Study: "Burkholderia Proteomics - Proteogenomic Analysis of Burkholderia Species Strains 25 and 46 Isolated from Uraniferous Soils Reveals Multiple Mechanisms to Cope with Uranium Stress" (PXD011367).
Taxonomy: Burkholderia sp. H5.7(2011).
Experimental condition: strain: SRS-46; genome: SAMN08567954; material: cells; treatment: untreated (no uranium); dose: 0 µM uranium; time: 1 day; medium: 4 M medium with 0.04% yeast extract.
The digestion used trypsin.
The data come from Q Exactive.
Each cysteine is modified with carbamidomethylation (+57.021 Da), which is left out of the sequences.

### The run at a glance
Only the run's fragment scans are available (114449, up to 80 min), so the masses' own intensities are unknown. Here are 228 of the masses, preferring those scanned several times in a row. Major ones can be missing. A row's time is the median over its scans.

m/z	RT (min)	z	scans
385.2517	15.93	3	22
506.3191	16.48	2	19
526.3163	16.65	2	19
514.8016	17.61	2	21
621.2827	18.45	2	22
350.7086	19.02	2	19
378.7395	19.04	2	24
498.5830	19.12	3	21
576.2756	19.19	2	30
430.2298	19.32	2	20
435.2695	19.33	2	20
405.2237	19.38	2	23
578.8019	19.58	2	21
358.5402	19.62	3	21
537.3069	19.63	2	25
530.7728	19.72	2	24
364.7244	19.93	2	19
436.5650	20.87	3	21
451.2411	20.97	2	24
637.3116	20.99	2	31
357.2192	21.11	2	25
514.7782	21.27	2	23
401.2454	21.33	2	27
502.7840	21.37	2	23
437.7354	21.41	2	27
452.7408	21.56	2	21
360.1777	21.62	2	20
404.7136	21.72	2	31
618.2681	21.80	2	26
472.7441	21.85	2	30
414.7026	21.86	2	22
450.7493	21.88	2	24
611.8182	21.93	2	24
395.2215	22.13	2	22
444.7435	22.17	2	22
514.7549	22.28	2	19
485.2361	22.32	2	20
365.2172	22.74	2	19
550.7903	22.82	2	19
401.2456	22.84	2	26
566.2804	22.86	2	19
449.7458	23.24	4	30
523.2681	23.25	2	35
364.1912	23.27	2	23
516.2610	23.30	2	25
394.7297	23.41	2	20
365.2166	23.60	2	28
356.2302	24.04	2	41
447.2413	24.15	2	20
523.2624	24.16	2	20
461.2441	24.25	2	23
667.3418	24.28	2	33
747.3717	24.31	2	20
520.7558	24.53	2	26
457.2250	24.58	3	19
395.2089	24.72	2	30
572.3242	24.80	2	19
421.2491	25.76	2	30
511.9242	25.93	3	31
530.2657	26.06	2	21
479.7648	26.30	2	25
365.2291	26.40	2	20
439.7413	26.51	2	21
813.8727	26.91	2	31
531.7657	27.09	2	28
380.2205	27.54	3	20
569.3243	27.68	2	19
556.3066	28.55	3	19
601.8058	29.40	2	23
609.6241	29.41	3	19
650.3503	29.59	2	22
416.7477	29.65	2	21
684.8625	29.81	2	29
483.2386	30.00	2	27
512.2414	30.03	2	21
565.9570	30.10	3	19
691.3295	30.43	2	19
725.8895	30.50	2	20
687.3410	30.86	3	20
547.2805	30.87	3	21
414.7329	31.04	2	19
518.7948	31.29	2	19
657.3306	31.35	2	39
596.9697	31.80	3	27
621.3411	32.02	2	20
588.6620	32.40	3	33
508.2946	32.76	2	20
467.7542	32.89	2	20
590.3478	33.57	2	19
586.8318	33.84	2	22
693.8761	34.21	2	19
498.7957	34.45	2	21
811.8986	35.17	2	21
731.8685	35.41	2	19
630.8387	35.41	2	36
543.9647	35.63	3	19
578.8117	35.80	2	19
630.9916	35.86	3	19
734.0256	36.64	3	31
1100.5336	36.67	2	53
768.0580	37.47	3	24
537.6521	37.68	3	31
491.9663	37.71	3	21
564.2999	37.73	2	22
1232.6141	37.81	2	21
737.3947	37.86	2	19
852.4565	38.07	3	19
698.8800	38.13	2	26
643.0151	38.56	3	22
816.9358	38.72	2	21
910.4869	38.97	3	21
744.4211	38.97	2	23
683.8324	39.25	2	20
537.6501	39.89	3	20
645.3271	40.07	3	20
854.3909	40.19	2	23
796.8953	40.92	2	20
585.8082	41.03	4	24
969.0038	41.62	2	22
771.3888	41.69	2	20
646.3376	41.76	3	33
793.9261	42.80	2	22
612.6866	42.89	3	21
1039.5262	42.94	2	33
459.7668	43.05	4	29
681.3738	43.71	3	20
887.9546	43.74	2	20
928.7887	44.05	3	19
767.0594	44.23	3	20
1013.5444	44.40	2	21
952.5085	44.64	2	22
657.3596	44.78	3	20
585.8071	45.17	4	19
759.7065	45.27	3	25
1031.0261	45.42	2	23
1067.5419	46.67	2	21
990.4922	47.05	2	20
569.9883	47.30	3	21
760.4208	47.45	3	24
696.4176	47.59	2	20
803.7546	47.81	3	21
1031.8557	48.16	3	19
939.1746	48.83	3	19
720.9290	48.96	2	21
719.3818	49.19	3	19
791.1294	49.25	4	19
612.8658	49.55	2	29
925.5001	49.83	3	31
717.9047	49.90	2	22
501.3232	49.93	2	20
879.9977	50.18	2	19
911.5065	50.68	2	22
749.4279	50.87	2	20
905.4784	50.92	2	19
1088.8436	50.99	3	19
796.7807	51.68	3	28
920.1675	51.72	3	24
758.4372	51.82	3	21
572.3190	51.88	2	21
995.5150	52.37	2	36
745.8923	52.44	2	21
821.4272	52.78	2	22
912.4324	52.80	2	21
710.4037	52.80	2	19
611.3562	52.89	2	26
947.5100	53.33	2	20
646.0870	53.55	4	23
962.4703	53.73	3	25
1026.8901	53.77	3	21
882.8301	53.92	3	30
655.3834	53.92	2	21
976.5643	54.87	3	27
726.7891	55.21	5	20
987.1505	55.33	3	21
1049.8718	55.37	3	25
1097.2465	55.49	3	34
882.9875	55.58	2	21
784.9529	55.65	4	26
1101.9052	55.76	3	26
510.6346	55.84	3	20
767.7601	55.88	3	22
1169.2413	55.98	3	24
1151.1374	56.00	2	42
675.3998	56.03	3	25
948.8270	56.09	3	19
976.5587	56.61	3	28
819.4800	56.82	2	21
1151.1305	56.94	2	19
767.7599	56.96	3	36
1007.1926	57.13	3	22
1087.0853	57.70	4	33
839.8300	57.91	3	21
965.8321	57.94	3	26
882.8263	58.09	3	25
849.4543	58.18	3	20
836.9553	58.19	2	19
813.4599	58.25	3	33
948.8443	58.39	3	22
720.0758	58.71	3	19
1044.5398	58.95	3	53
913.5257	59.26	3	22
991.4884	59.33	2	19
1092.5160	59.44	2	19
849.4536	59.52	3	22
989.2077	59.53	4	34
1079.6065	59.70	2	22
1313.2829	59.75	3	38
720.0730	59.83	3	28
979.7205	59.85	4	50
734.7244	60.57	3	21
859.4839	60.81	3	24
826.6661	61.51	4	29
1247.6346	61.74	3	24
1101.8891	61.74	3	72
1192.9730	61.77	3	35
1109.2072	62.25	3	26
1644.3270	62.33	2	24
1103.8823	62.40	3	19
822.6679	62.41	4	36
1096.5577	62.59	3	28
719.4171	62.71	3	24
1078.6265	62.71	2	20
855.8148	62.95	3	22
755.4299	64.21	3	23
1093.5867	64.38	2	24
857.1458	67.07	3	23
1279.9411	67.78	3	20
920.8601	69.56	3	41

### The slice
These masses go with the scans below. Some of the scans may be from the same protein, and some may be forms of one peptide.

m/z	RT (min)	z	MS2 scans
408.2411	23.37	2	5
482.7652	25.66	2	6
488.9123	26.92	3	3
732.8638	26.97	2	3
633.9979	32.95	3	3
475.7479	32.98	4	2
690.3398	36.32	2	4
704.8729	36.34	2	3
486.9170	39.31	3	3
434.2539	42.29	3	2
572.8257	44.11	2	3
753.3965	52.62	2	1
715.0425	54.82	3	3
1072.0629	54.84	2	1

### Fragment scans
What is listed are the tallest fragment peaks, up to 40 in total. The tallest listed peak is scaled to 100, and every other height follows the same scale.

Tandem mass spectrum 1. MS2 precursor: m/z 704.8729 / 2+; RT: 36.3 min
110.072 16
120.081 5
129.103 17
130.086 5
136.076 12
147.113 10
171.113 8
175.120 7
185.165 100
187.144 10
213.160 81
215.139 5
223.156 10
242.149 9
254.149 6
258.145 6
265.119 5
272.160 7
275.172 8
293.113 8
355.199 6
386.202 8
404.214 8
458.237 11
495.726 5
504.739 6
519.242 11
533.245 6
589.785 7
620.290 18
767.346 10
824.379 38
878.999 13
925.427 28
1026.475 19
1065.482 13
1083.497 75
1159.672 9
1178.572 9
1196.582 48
Assignment: LVIGTTGFTDEQK
Chance of being right: 0.99
Runners-up: nothing close
Peaks accounted for: 147.113 = y1+ | 275.172 = y2+ | 404.214 = y3+ | 519.242 = y4+ | 620.290 = y5+ | 824.379 = y7+ | 925.427 = y8+ | 1026.475 = y9+ | 1083.497 = y10+ | 1196.582 = y11+ | 213.160 = b2+ | 129.103 = y1-H2O+ | 130.086 = y1-NH3+ | 258.145 = y2-NH3+ | 386.202 = y3-H2O+ | 504.739 = y9-H2O++ | 1065.482 = y10-H2O+ | 533.245 = y10-H2O++ | 1178.572 = y11-H2O+ | 589.785 = y11-H2O++ | 185.165 = a2+ | 171.113 = internal-IG | 254.149 = internal-IGT-H2O | 272.160 = internal-IGT | 120.081 = Imm-F

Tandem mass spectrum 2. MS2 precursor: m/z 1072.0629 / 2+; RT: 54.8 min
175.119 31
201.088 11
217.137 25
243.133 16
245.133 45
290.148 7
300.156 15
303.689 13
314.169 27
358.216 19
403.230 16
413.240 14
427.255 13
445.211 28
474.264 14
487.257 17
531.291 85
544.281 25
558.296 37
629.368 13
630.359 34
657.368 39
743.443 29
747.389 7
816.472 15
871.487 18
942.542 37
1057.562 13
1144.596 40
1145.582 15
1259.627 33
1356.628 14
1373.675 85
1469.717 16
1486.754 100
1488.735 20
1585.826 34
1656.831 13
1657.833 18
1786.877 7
Assignment: MLIEAVLNDSDAQLVGALDR
Chance of being right: 0.99
Runners-up: nothing close
Peaks accounted for: 175.119 = y1+ | 290.148 = y2+ | 403.230 = y3+ | 474.264 = y4+ | 531.291 = y5+ | 630.359 = y6+ | 743.443 = y7+ | 942.542 = y9+ | 1057.562 = y10+ | 1144.596 = y11+ | 1259.627 = y12+ | 1373.675 = y13+ | 1486.754 = y14+ | 1585.826 = y15+ | 245.133 = b2+ | 358.216 = b3+ | 487.257 = b4+ | 558.296 = b5+ | 657.368 = b6+ | 1356.628 = y13-NH3+ | 1469.717 = y14-NH3+ | 217.137 = a2+ | 629.368 = a6+ | 201.088 = internal-EA | 243.133 = internal-IE | 300.156 = internal-EAV | 314.169 = internal-IEA | 413.240 = internal-IEAV | 427.255 = internal-LIEA

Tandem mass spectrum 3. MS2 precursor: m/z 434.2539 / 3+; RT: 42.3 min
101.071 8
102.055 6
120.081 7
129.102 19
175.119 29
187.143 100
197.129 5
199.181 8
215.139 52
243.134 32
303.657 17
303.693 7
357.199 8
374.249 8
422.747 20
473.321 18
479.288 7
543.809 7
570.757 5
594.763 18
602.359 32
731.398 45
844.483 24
Assignment: TLELLEEVAKR
Chance of being right: 0.99
Runners-up: nothing close
Peaks accounted for: 175.119 = y1+ | 374.249 = y3+ | 473.321 = y4+ | 602.359 = y5+ | 731.398 = y6+ | 844.483 = y7+ | 422.747 = y7++ | 479.288 = y8++ | 543.809 = y9++ | 215.139 = b2+ | 357.199 = y6-H2O++ | 197.129 = b2-H2O+ | 187.143 = a2+ | 243.134 = internal-LE | 102.055 = Imm-E

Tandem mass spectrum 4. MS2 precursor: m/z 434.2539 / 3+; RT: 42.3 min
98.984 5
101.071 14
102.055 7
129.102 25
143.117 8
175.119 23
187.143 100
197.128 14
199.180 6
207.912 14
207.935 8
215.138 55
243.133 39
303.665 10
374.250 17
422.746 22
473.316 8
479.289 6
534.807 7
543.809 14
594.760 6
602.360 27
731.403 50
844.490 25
The same precursor as scan 3 and at about the same time. Shared peaks include scan 3's y3+, y4+, y5+, y6+, y7+, y7++, y8++ and y9++.
Assignment: TLELLEEVAKR
Chance of being right: 0.99
Runners-up: nothing close
Peaks accounted for: 175.119 = y1+ | 374.250 = y3+ | 473.316 = y4+ | 602.360 = y5+ | 731.403 = y6+ | 844.490 = y7+ | 422.746 = y7++ | 479.289 = y8++ | 543.809 = y9++ | 215.138 = b2+ | 534.807 = y9-H2O++ | 197.128 = b2-H2O+ | 187.143 = a2+ | 243.133 = internal-LE | 102.055 = Imm-E

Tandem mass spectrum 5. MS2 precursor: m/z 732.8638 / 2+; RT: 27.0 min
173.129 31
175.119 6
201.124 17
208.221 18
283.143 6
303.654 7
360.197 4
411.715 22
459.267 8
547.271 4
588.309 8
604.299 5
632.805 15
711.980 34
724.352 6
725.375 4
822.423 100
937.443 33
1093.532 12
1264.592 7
Assignment: SLGNGVDPHEVANR
Chance of being right: 0.99
Runners-up: nothing close
Peaks accounted for: 175.119 = y1+ | 360.197 = y3+ | 459.267 = y4+ | 588.309 = y5+ | 725.375 = y6+ | 822.423 = y7+ | 411.715 = y7++ | 937.443 = y8+ | 1093.532 = y10+ | 547.271 = y10++ | 604.299 = y11++ | 1264.592 = y12+ | 632.805 = y12++ | 201.124 = b2+ | 173.129 = a2+ | 724.352 = precursor-NH3++

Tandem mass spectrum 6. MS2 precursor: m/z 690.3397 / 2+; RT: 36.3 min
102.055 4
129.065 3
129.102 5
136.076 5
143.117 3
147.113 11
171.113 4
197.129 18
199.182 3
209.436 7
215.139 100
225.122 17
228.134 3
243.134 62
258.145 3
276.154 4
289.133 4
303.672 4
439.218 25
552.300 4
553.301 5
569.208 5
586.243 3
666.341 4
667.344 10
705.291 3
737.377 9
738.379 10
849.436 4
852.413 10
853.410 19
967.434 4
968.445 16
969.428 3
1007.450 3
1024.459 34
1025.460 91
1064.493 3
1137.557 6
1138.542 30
Assignment: ELIGDDANLYEK
Chance of being right: 0.99
Runners-up: nothing close
Peaks accounted for: 147.113 = y1+ | 276.154 = y2+ | 439.218 = y3+ | 552.300 = y4+ | 666.341 = y5+ | 737.377 = y6+ | 852.413 = y7+ | 967.434 = y8+ | 1024.459 = y9+ | 243.134 = b2+ | 129.102 = y1-H2O+ | 258.145 = y2-H2O+ | 225.122 = b2-H2O+ | 102.055 = a1+ | 215.139 = a2+ | 143.117 = internal-IG-CO | 171.113 = internal-IG | 228.134 = internal-NL | 136.076 = Imm-Y

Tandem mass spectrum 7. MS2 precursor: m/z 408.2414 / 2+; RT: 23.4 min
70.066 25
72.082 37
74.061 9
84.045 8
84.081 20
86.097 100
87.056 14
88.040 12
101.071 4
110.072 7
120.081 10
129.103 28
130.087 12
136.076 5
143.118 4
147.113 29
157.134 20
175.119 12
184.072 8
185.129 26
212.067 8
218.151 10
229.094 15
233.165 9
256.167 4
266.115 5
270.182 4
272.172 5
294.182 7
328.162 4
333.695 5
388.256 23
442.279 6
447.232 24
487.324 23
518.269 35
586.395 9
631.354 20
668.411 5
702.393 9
Assignment: IAIAGASGR
Chance of being right: 0.99
Runners-up: nothing close
Peaks accounted for: 175.119 = y1+ | 447.232 = y5+ | 518.269 = y6+ | 631.354 = y7+ | 702.393 = y8+ | 185.129 = b2+ | 157.134 = a2+ | 256.167 = internal-AIA | 86.097 = Imm-L/I

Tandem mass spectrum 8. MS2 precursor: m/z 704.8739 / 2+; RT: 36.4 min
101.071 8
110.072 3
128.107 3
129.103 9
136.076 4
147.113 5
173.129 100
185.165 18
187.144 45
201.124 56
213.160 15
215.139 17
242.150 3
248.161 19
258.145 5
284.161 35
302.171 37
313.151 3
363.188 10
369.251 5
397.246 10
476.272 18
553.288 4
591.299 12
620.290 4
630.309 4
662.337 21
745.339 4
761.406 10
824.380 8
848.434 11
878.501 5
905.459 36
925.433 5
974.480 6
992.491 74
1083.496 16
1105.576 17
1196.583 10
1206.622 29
Same precursor as scan 1 and at about the same time. Shared peaks include that scan's b2+, y1+, y5+, y7+, y8+, y10+ and y11+.
Assignment: LVIGTTGFTDEQK
Chance of being right: 0.90
Runners-up: nothing close
Peaks accounted for: 147.113 = y1+ | 620.290 = y5+ | 824.380 = y7+ | 925.433 = y8+ | 1083.496 = y10+ | 1196.583 = y11+ | 213.160 = b2+ | 129.103 = y1-H2O+ | 258.145 = y2-NH3+ | 185.165 = a2+ | 101.071 = Imm-Q
Probably mixed in: TVTLSGSVADLDTK, charge 2, m/z 703.88; its peaks: 201.124 = b2+ | 248.161 = y2+ | 302.171 = b3+ | 363.188 = y3+ | 476.272 = y4+ | 591.299 = y5+ | 662.337 = y6+ | 761.406 = y7+ | 848.434 = y8+ | 905.459 = y9+ | 992.491 = y10+ | 1105.576 = y11+ | 1206.622 = y12+

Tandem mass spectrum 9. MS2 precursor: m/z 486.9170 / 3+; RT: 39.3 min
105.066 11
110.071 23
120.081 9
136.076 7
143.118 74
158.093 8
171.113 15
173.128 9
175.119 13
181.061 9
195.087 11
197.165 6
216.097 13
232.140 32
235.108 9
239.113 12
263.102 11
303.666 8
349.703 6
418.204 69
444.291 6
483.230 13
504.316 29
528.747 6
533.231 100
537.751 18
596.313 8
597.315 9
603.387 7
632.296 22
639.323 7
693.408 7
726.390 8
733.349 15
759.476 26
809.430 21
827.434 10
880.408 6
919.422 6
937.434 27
Assignment: GLLTHGFTVDGEGR
Chance of being right: 0.99
Runners-up: nothing close
Peaks accounted for: 175.119 = y1+ | 232.140 = y2+ | 418.204 = y4+ | 533.231 = y5+ | 632.296 = y6+ | 733.349 = y7+ | 880.408 = y8+ | 937.434 = y9+ | 537.751 = y10++ | 171.113 = b2+ | 726.390 = b7+ | 827.434 = b8+ | 158.093 = y1-NH3+ | 919.422 = y9-H2O+ | 528.747 = y10-H2O++ | 809.430 = b8-H2O+ | 143.118 = a2+ | 195.087 = internal-HG | 239.113 = internal-TH | 110.071 = Imm-H | 120.081 = Imm-F

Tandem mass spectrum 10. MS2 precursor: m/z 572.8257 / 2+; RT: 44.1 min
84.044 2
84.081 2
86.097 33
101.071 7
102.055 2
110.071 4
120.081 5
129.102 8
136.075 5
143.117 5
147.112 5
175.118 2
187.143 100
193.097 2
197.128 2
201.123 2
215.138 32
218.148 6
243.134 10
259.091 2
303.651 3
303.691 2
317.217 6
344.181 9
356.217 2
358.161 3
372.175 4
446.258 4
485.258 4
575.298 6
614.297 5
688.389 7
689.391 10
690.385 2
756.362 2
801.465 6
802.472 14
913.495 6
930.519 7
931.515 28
Compared with scan 3, the neutral mass is about 156.10 Da lighter. Recurring here: scan 3's b2+. Moved by the same mass: scan 3's y3+ to 218.148 (y2+ here), y4+ to 317.217 (y3+ here), y5+ to 446.258 (y4+ here), y6+ to 575.298 (y5+ here), y7+ to 688.389 (y6+ here).
Assignment: TLELLEEVAK
Chance of being right: 0.99
Runners-up: nothing close
Peaks accounted for: 147.112 = y1+ | 218.148 = y2+ | 317.217 = y3+ | 446.258 = y4+ | 575.298 = y5+ | 688.389 = y6+ | 801.465 = y7+ | 930.519 = y8+ | 215.138 = b2+ | 344.181 = b3+ | 129.102 = y1-H2O+ | 201.123 = y2-NH3+ | 913.495 = y8-NH3+ | 197.128 = b2-H2O+ | 187.143 = a2+ | 243.134 = internal-LE | 259.091 = internal-EE | 356.217 = internal-LEL | 358.161 = internal-EEV | 372.175 = internal-LEE | 485.258 = internal-ELLE | 84.044 = Imm-E-H2O | 84.081 = Imm-K-NH3 | 86.097 = Imm-L/I | 102.055 = Imm-E

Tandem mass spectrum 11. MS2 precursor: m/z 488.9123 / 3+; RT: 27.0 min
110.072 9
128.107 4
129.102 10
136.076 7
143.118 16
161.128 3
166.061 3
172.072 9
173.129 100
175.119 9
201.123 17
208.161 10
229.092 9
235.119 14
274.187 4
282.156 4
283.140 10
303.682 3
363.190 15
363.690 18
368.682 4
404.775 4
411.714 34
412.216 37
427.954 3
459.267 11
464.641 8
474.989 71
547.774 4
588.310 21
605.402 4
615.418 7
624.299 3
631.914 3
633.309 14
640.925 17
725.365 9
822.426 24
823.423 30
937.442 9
The same neutral mass as scan 5, in a different charge state and at about the same time. The peaks in common include that scan's b2+, y1+, y4+, y5+, y6+, y7+, y7++ and y8+.
Assignment: SLGNGVDPHEVANR
Chance of being right: 0.99
Runners-up: nothing close
Peaks accounted for: 175.119 = y1+ | 459.267 = y4+ | 588.310 = y5+ | 725.365 = y6+ | 363.190 = y6++ | 822.426 = y7+ | 411.714 = y7++ | 937.442 = y8+ | 201.123 = b2+ | 624.299 = y12-NH3++ | 173.129 = a2+ | 172.072 = internal-GN | 229.092 = internal-GNG | 235.119 = internal-PH | 110.072 = Imm-H

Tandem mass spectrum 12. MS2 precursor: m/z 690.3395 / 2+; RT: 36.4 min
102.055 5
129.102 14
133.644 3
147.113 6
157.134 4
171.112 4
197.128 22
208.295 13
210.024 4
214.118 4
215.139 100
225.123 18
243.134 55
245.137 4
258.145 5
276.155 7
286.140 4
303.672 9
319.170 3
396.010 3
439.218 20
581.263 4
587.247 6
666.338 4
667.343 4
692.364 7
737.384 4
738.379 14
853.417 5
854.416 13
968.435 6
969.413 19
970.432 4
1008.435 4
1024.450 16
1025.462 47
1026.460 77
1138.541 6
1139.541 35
The same precursor as scan 6 and at about the same time. Recurring here: scan 6's b2+, y1+, y2+, y3+, y6+ and y9+.
Assignment: ELIGDDANLYEK
Chance of being right: 0.99
Runners-up: nothing close
Peaks accounted for: 147.113 = y1+ | 276.155 = y2+ | 439.218 = y3+ | 737.384 = y6+ | 1024.450 = y9+ | 243.134 = b2+ | 129.102 = y1-H2O+ | 258.145 = y2-H2O+ | 225.123 = b2-H2O+ | 102.055 = a1+ | 215.139 = a2+ | 171.112 = internal-IG | 286.140 = internal-IGD

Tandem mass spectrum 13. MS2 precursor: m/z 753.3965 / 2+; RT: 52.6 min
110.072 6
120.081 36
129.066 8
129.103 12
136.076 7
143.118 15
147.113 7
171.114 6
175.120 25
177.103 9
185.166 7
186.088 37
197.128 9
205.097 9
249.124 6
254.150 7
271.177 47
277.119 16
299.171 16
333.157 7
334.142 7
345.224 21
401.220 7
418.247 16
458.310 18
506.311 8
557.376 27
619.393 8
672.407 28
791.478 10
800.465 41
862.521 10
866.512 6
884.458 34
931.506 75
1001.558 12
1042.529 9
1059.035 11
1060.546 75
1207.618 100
Assignment: unassigned

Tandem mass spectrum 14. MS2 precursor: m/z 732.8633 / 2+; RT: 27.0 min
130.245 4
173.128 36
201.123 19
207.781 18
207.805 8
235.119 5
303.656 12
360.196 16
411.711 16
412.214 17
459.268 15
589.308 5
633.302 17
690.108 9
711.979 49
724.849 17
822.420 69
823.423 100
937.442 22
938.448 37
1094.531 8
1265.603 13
Same precursor as scan 5 and at about the same time. Shared peaks include scan 5's b2+, y3+, y4+, y7+, y7++ and y8+.
Assignment: SLGNGVDPHEVANR
Chance of being right: 0.90
Runners-up: nothing close
Peaks accounted for: 360.196 = y3+ | 459.268 = y4+ | 822.420 = y7+ | 411.711 = y7++ | 937.442 = y8+ | 201.123 = b2+ | 173.128 = a2+ | 412.214 = y7++ iso1

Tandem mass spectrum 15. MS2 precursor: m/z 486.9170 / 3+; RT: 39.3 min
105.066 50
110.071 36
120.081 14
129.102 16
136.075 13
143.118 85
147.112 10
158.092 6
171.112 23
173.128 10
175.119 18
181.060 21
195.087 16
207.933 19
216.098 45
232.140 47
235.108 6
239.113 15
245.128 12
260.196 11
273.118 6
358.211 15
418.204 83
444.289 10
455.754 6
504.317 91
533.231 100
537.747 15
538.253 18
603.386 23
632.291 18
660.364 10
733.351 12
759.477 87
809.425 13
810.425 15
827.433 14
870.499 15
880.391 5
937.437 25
Same precursor as scan 9 and at about the same time. The peaks in common include that scan's y1+, y2+, y4+, y5+, y6+, y7+, y9+ and y10++.
Assignment: GLLTHGFTVDGEGR
Chance of being right: 0.99
Runners-up: nothing close
Peaks accounted for: 175.119 = y1+ | 232.140 = y2+ | 418.204 = y4+ | 533.231 = y5+ | 632.291 = y6+ | 733.351 = y7+ | 937.437 = y9+ | 537.747 = y10++ | 171.112 = b2+ | 827.433 = b8+ | 158.092 = y1-NH3+ | 809.425 = b8-H2O+ | 143.118 = a2+ | 195.087 = internal-HG | 239.113 = internal-TH | 110.071 = Imm-H | 120.081 = Imm-F | 538.253 = y10++ iso1
Probably mixed in: SQGVVPFLK, charge 2, m/z 487.79; its peaks: 147.112 = y1+ | 216.098 = b2+ | 260.196 = y2+ | 273.118 = b3+ | 504.317 = y4+ | 603.386 = y5+ | 759.477 = y7+

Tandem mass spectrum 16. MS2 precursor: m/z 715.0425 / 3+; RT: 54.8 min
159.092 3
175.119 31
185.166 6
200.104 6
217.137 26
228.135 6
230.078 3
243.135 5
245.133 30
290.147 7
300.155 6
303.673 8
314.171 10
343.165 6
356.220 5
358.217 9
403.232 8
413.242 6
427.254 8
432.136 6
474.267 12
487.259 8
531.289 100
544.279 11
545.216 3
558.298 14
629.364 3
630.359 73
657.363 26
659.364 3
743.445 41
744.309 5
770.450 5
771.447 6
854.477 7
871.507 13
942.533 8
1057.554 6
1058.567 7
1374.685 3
Same neutral mass as scan 2, at another charge and at about the same time. The peaks in common include that scan's y2+, y3+, y4+, y5+, y6+, y7+, y9+ and y10+.
Assignment: MLIEAVLNDSDAQLVGALDR
Chance of being right: 0.99
Runners-up: nothing close
Peaks accounted for: 175.119 = y1+ | 290.147 = y2+ | 403.232 = y3+ | 474.267 = y4+ | 531.289 = y5+ | 630.359 = y6+ | 743.445 = y7+ | 871.507 = y8+ | 942.533 = y9+ | 1057.554 = y10+ | 245.133 = b2+ | 358.217 = b3+ | 487.259 = b4+ | 558.298 = b5+ | 657.363 = b6+ | 770.450 = b7+ | 854.477 = y8-NH3+ | 427.254 = y8-H2O++ | 217.137 = a2+ | 200.104 = internal-AQ | 228.135 = internal-LN | 230.078 = internal-ND | 243.135 = internal-IE | 300.155 = internal-EAV | 314.171 = internal-IEA | 343.165 = internal-LND | 356.220 = internal-LIE | 413.242 = internal-IEAV | 432.136 = internal-NDSD | 1058.567 = y10+ iso1

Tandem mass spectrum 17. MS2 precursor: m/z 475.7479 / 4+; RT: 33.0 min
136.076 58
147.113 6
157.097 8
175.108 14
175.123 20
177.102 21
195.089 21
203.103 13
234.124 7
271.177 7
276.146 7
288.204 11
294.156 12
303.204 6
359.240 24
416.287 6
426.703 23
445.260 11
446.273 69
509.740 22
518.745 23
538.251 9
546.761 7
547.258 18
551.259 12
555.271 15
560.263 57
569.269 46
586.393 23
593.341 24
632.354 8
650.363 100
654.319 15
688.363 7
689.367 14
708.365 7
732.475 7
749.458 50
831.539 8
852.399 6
Assignment: HGVTGERDPSTIGFSAIR
Chance of being right: 0.99
Runners-up: nothing close
Peaks accounted for: 288.204 = y2+ | 359.240 = y3+ | 446.273 = y4+ | 593.341 = y5+ | 650.363 = y6+ | 195.089 = b2+ | 294.156 = b3+ | 852.399 = b8+ | 426.703 = b8++ | 518.745 = b10++ | 569.269 = b11++ | 654.319 = b13++ | 271.177 = y2-NH3+ | 632.354 = y6-H2O+ | 276.146 = b3-H2O+ | 509.740 = b10-H2O++ | 560.263 = b11-H2O++ | 157.097 = internal-GV
Probably mixed in: TTYGIIGVK, charge 2, m/z 476.28; its peaks: 147.113 = y1+ | 203.103 = b2+ | 303.204 = y3+ | 416.287 = y4+ | 586.393 = y6+ | 749.458 = y7+

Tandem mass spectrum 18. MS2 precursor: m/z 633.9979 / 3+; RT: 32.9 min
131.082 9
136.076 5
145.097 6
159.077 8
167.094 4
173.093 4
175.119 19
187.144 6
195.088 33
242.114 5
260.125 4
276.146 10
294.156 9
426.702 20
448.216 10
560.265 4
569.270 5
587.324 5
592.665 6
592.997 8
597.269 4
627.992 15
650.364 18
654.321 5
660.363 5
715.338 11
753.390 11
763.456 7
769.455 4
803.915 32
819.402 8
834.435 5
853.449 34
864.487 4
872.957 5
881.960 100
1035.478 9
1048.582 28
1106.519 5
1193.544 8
The same neutral mass as scan 17, at another charge and at about the same time. Shared peaks include scan 17's b2+, b3+, b8++, b11++, b13++ and y6+.
Assignment: HGVTGERDPSTIGFSAIR
Chance of being right: 0.99
Runners-up: nothing close
Peaks accounted for: 175.119 = y1+ | 650.364 = y6+ | 1048.582 = y10+ | 660.363 = y12++ | 753.390 = y14++ | 803.915 = y15++ | 853.449 = y16++ | 881.960 = y17++ | 195.088 = b2+ | 294.156 = b3+ | 426.702 = b8++ | 569.270 = b11++ | 654.321 = b13++ | 872.957 = y17-H2O++ | 276.146 = b3-H2O+ | 560.265 = b11-H2O++ | 167.094 = a2+ | 627.992 = precursor-H2O+++ | 131.082 = internal-TG-CO | 159.077 = internal-TG

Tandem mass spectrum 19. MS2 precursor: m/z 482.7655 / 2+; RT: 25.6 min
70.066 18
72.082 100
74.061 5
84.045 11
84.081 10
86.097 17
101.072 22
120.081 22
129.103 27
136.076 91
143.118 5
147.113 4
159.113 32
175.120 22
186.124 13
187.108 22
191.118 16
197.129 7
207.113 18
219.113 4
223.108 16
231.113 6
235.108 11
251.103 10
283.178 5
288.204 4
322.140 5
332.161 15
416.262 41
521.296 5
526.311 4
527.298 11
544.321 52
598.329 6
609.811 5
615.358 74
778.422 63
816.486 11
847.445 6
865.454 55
Assignment: VSYAQGALR
Chance of being right: 0.99
Runners-up: nothing close
Peaks accounted for: 175.120 = y1+ | 288.204 = y2+ | 416.262 = y4+ | 544.321 = y5+ | 615.358 = y6+ | 778.422 = y7+ | 865.454 = y8+ | 187.108 = b2+ | 527.298 = y5-NH3+ | 598.329 = y6-NH3+ | 847.445 = y8-H2O+ | 332.161 = b3-H2O+ | 159.113 = a2+ | 207.113 = internal-YA-CO | 223.108 = internal-SY-CO | 235.108 = internal-YA | 251.103 = internal-SY | 322.140 = internal-SYA | 72.082 = Imm-V | 84.045 = Imm-Q-NH3 | 86.097 = Imm-L/I | 101.072 = Imm-Q | 136.076 = Imm-Y

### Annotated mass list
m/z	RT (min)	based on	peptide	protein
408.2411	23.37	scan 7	IAIAGASGR	dapB
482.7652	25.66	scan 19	VSYAQGALR	dapB
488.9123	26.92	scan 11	SLGNGVDPHEVANR	ileS
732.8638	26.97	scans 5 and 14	SLGNGVDPHEVANR	ileS
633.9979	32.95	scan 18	HGVTGERDPSTIGFSAIR	dapB
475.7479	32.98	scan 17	HGVTGERDPSTIGFSAIR	dapB
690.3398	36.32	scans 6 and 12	ELIGDDANLYEK	ileS
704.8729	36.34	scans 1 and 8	LVIGTTGFTDEQK	dapB
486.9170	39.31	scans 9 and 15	GLLTHGFTVDGEGR	ileS
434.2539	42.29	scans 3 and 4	TLELLEEVAKR	ileS
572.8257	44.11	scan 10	TLELLEEVAK	ileS
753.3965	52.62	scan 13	unlabelled	-
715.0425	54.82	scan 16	MLIEAVLNDSDAQLVGALDR	a variant or close relative of dapB
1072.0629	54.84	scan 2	MLIEAVLNDSDAQLVGALDR	a variant or close relative of dapB

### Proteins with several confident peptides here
- Scans 1, 2, 7, 8, 16, 17, 18 and 19: 5 peptides of 4-hydroxy-tetrahydrodipicolinate reductase (dapB, A0ABD6PX72, Burkholderia ubonensis) or of its close relatives.
- Scans 3, 4, 5, 6, 9, 10, 11, 12, 14 and 15: 5 peptides of Isoleucine--tRNA ligase (ileS, A0A2S8J180, Burkholderia cepacia). These scans cover residues 508-518, 534-545, 608-621 and 626-639 of its 945 residues.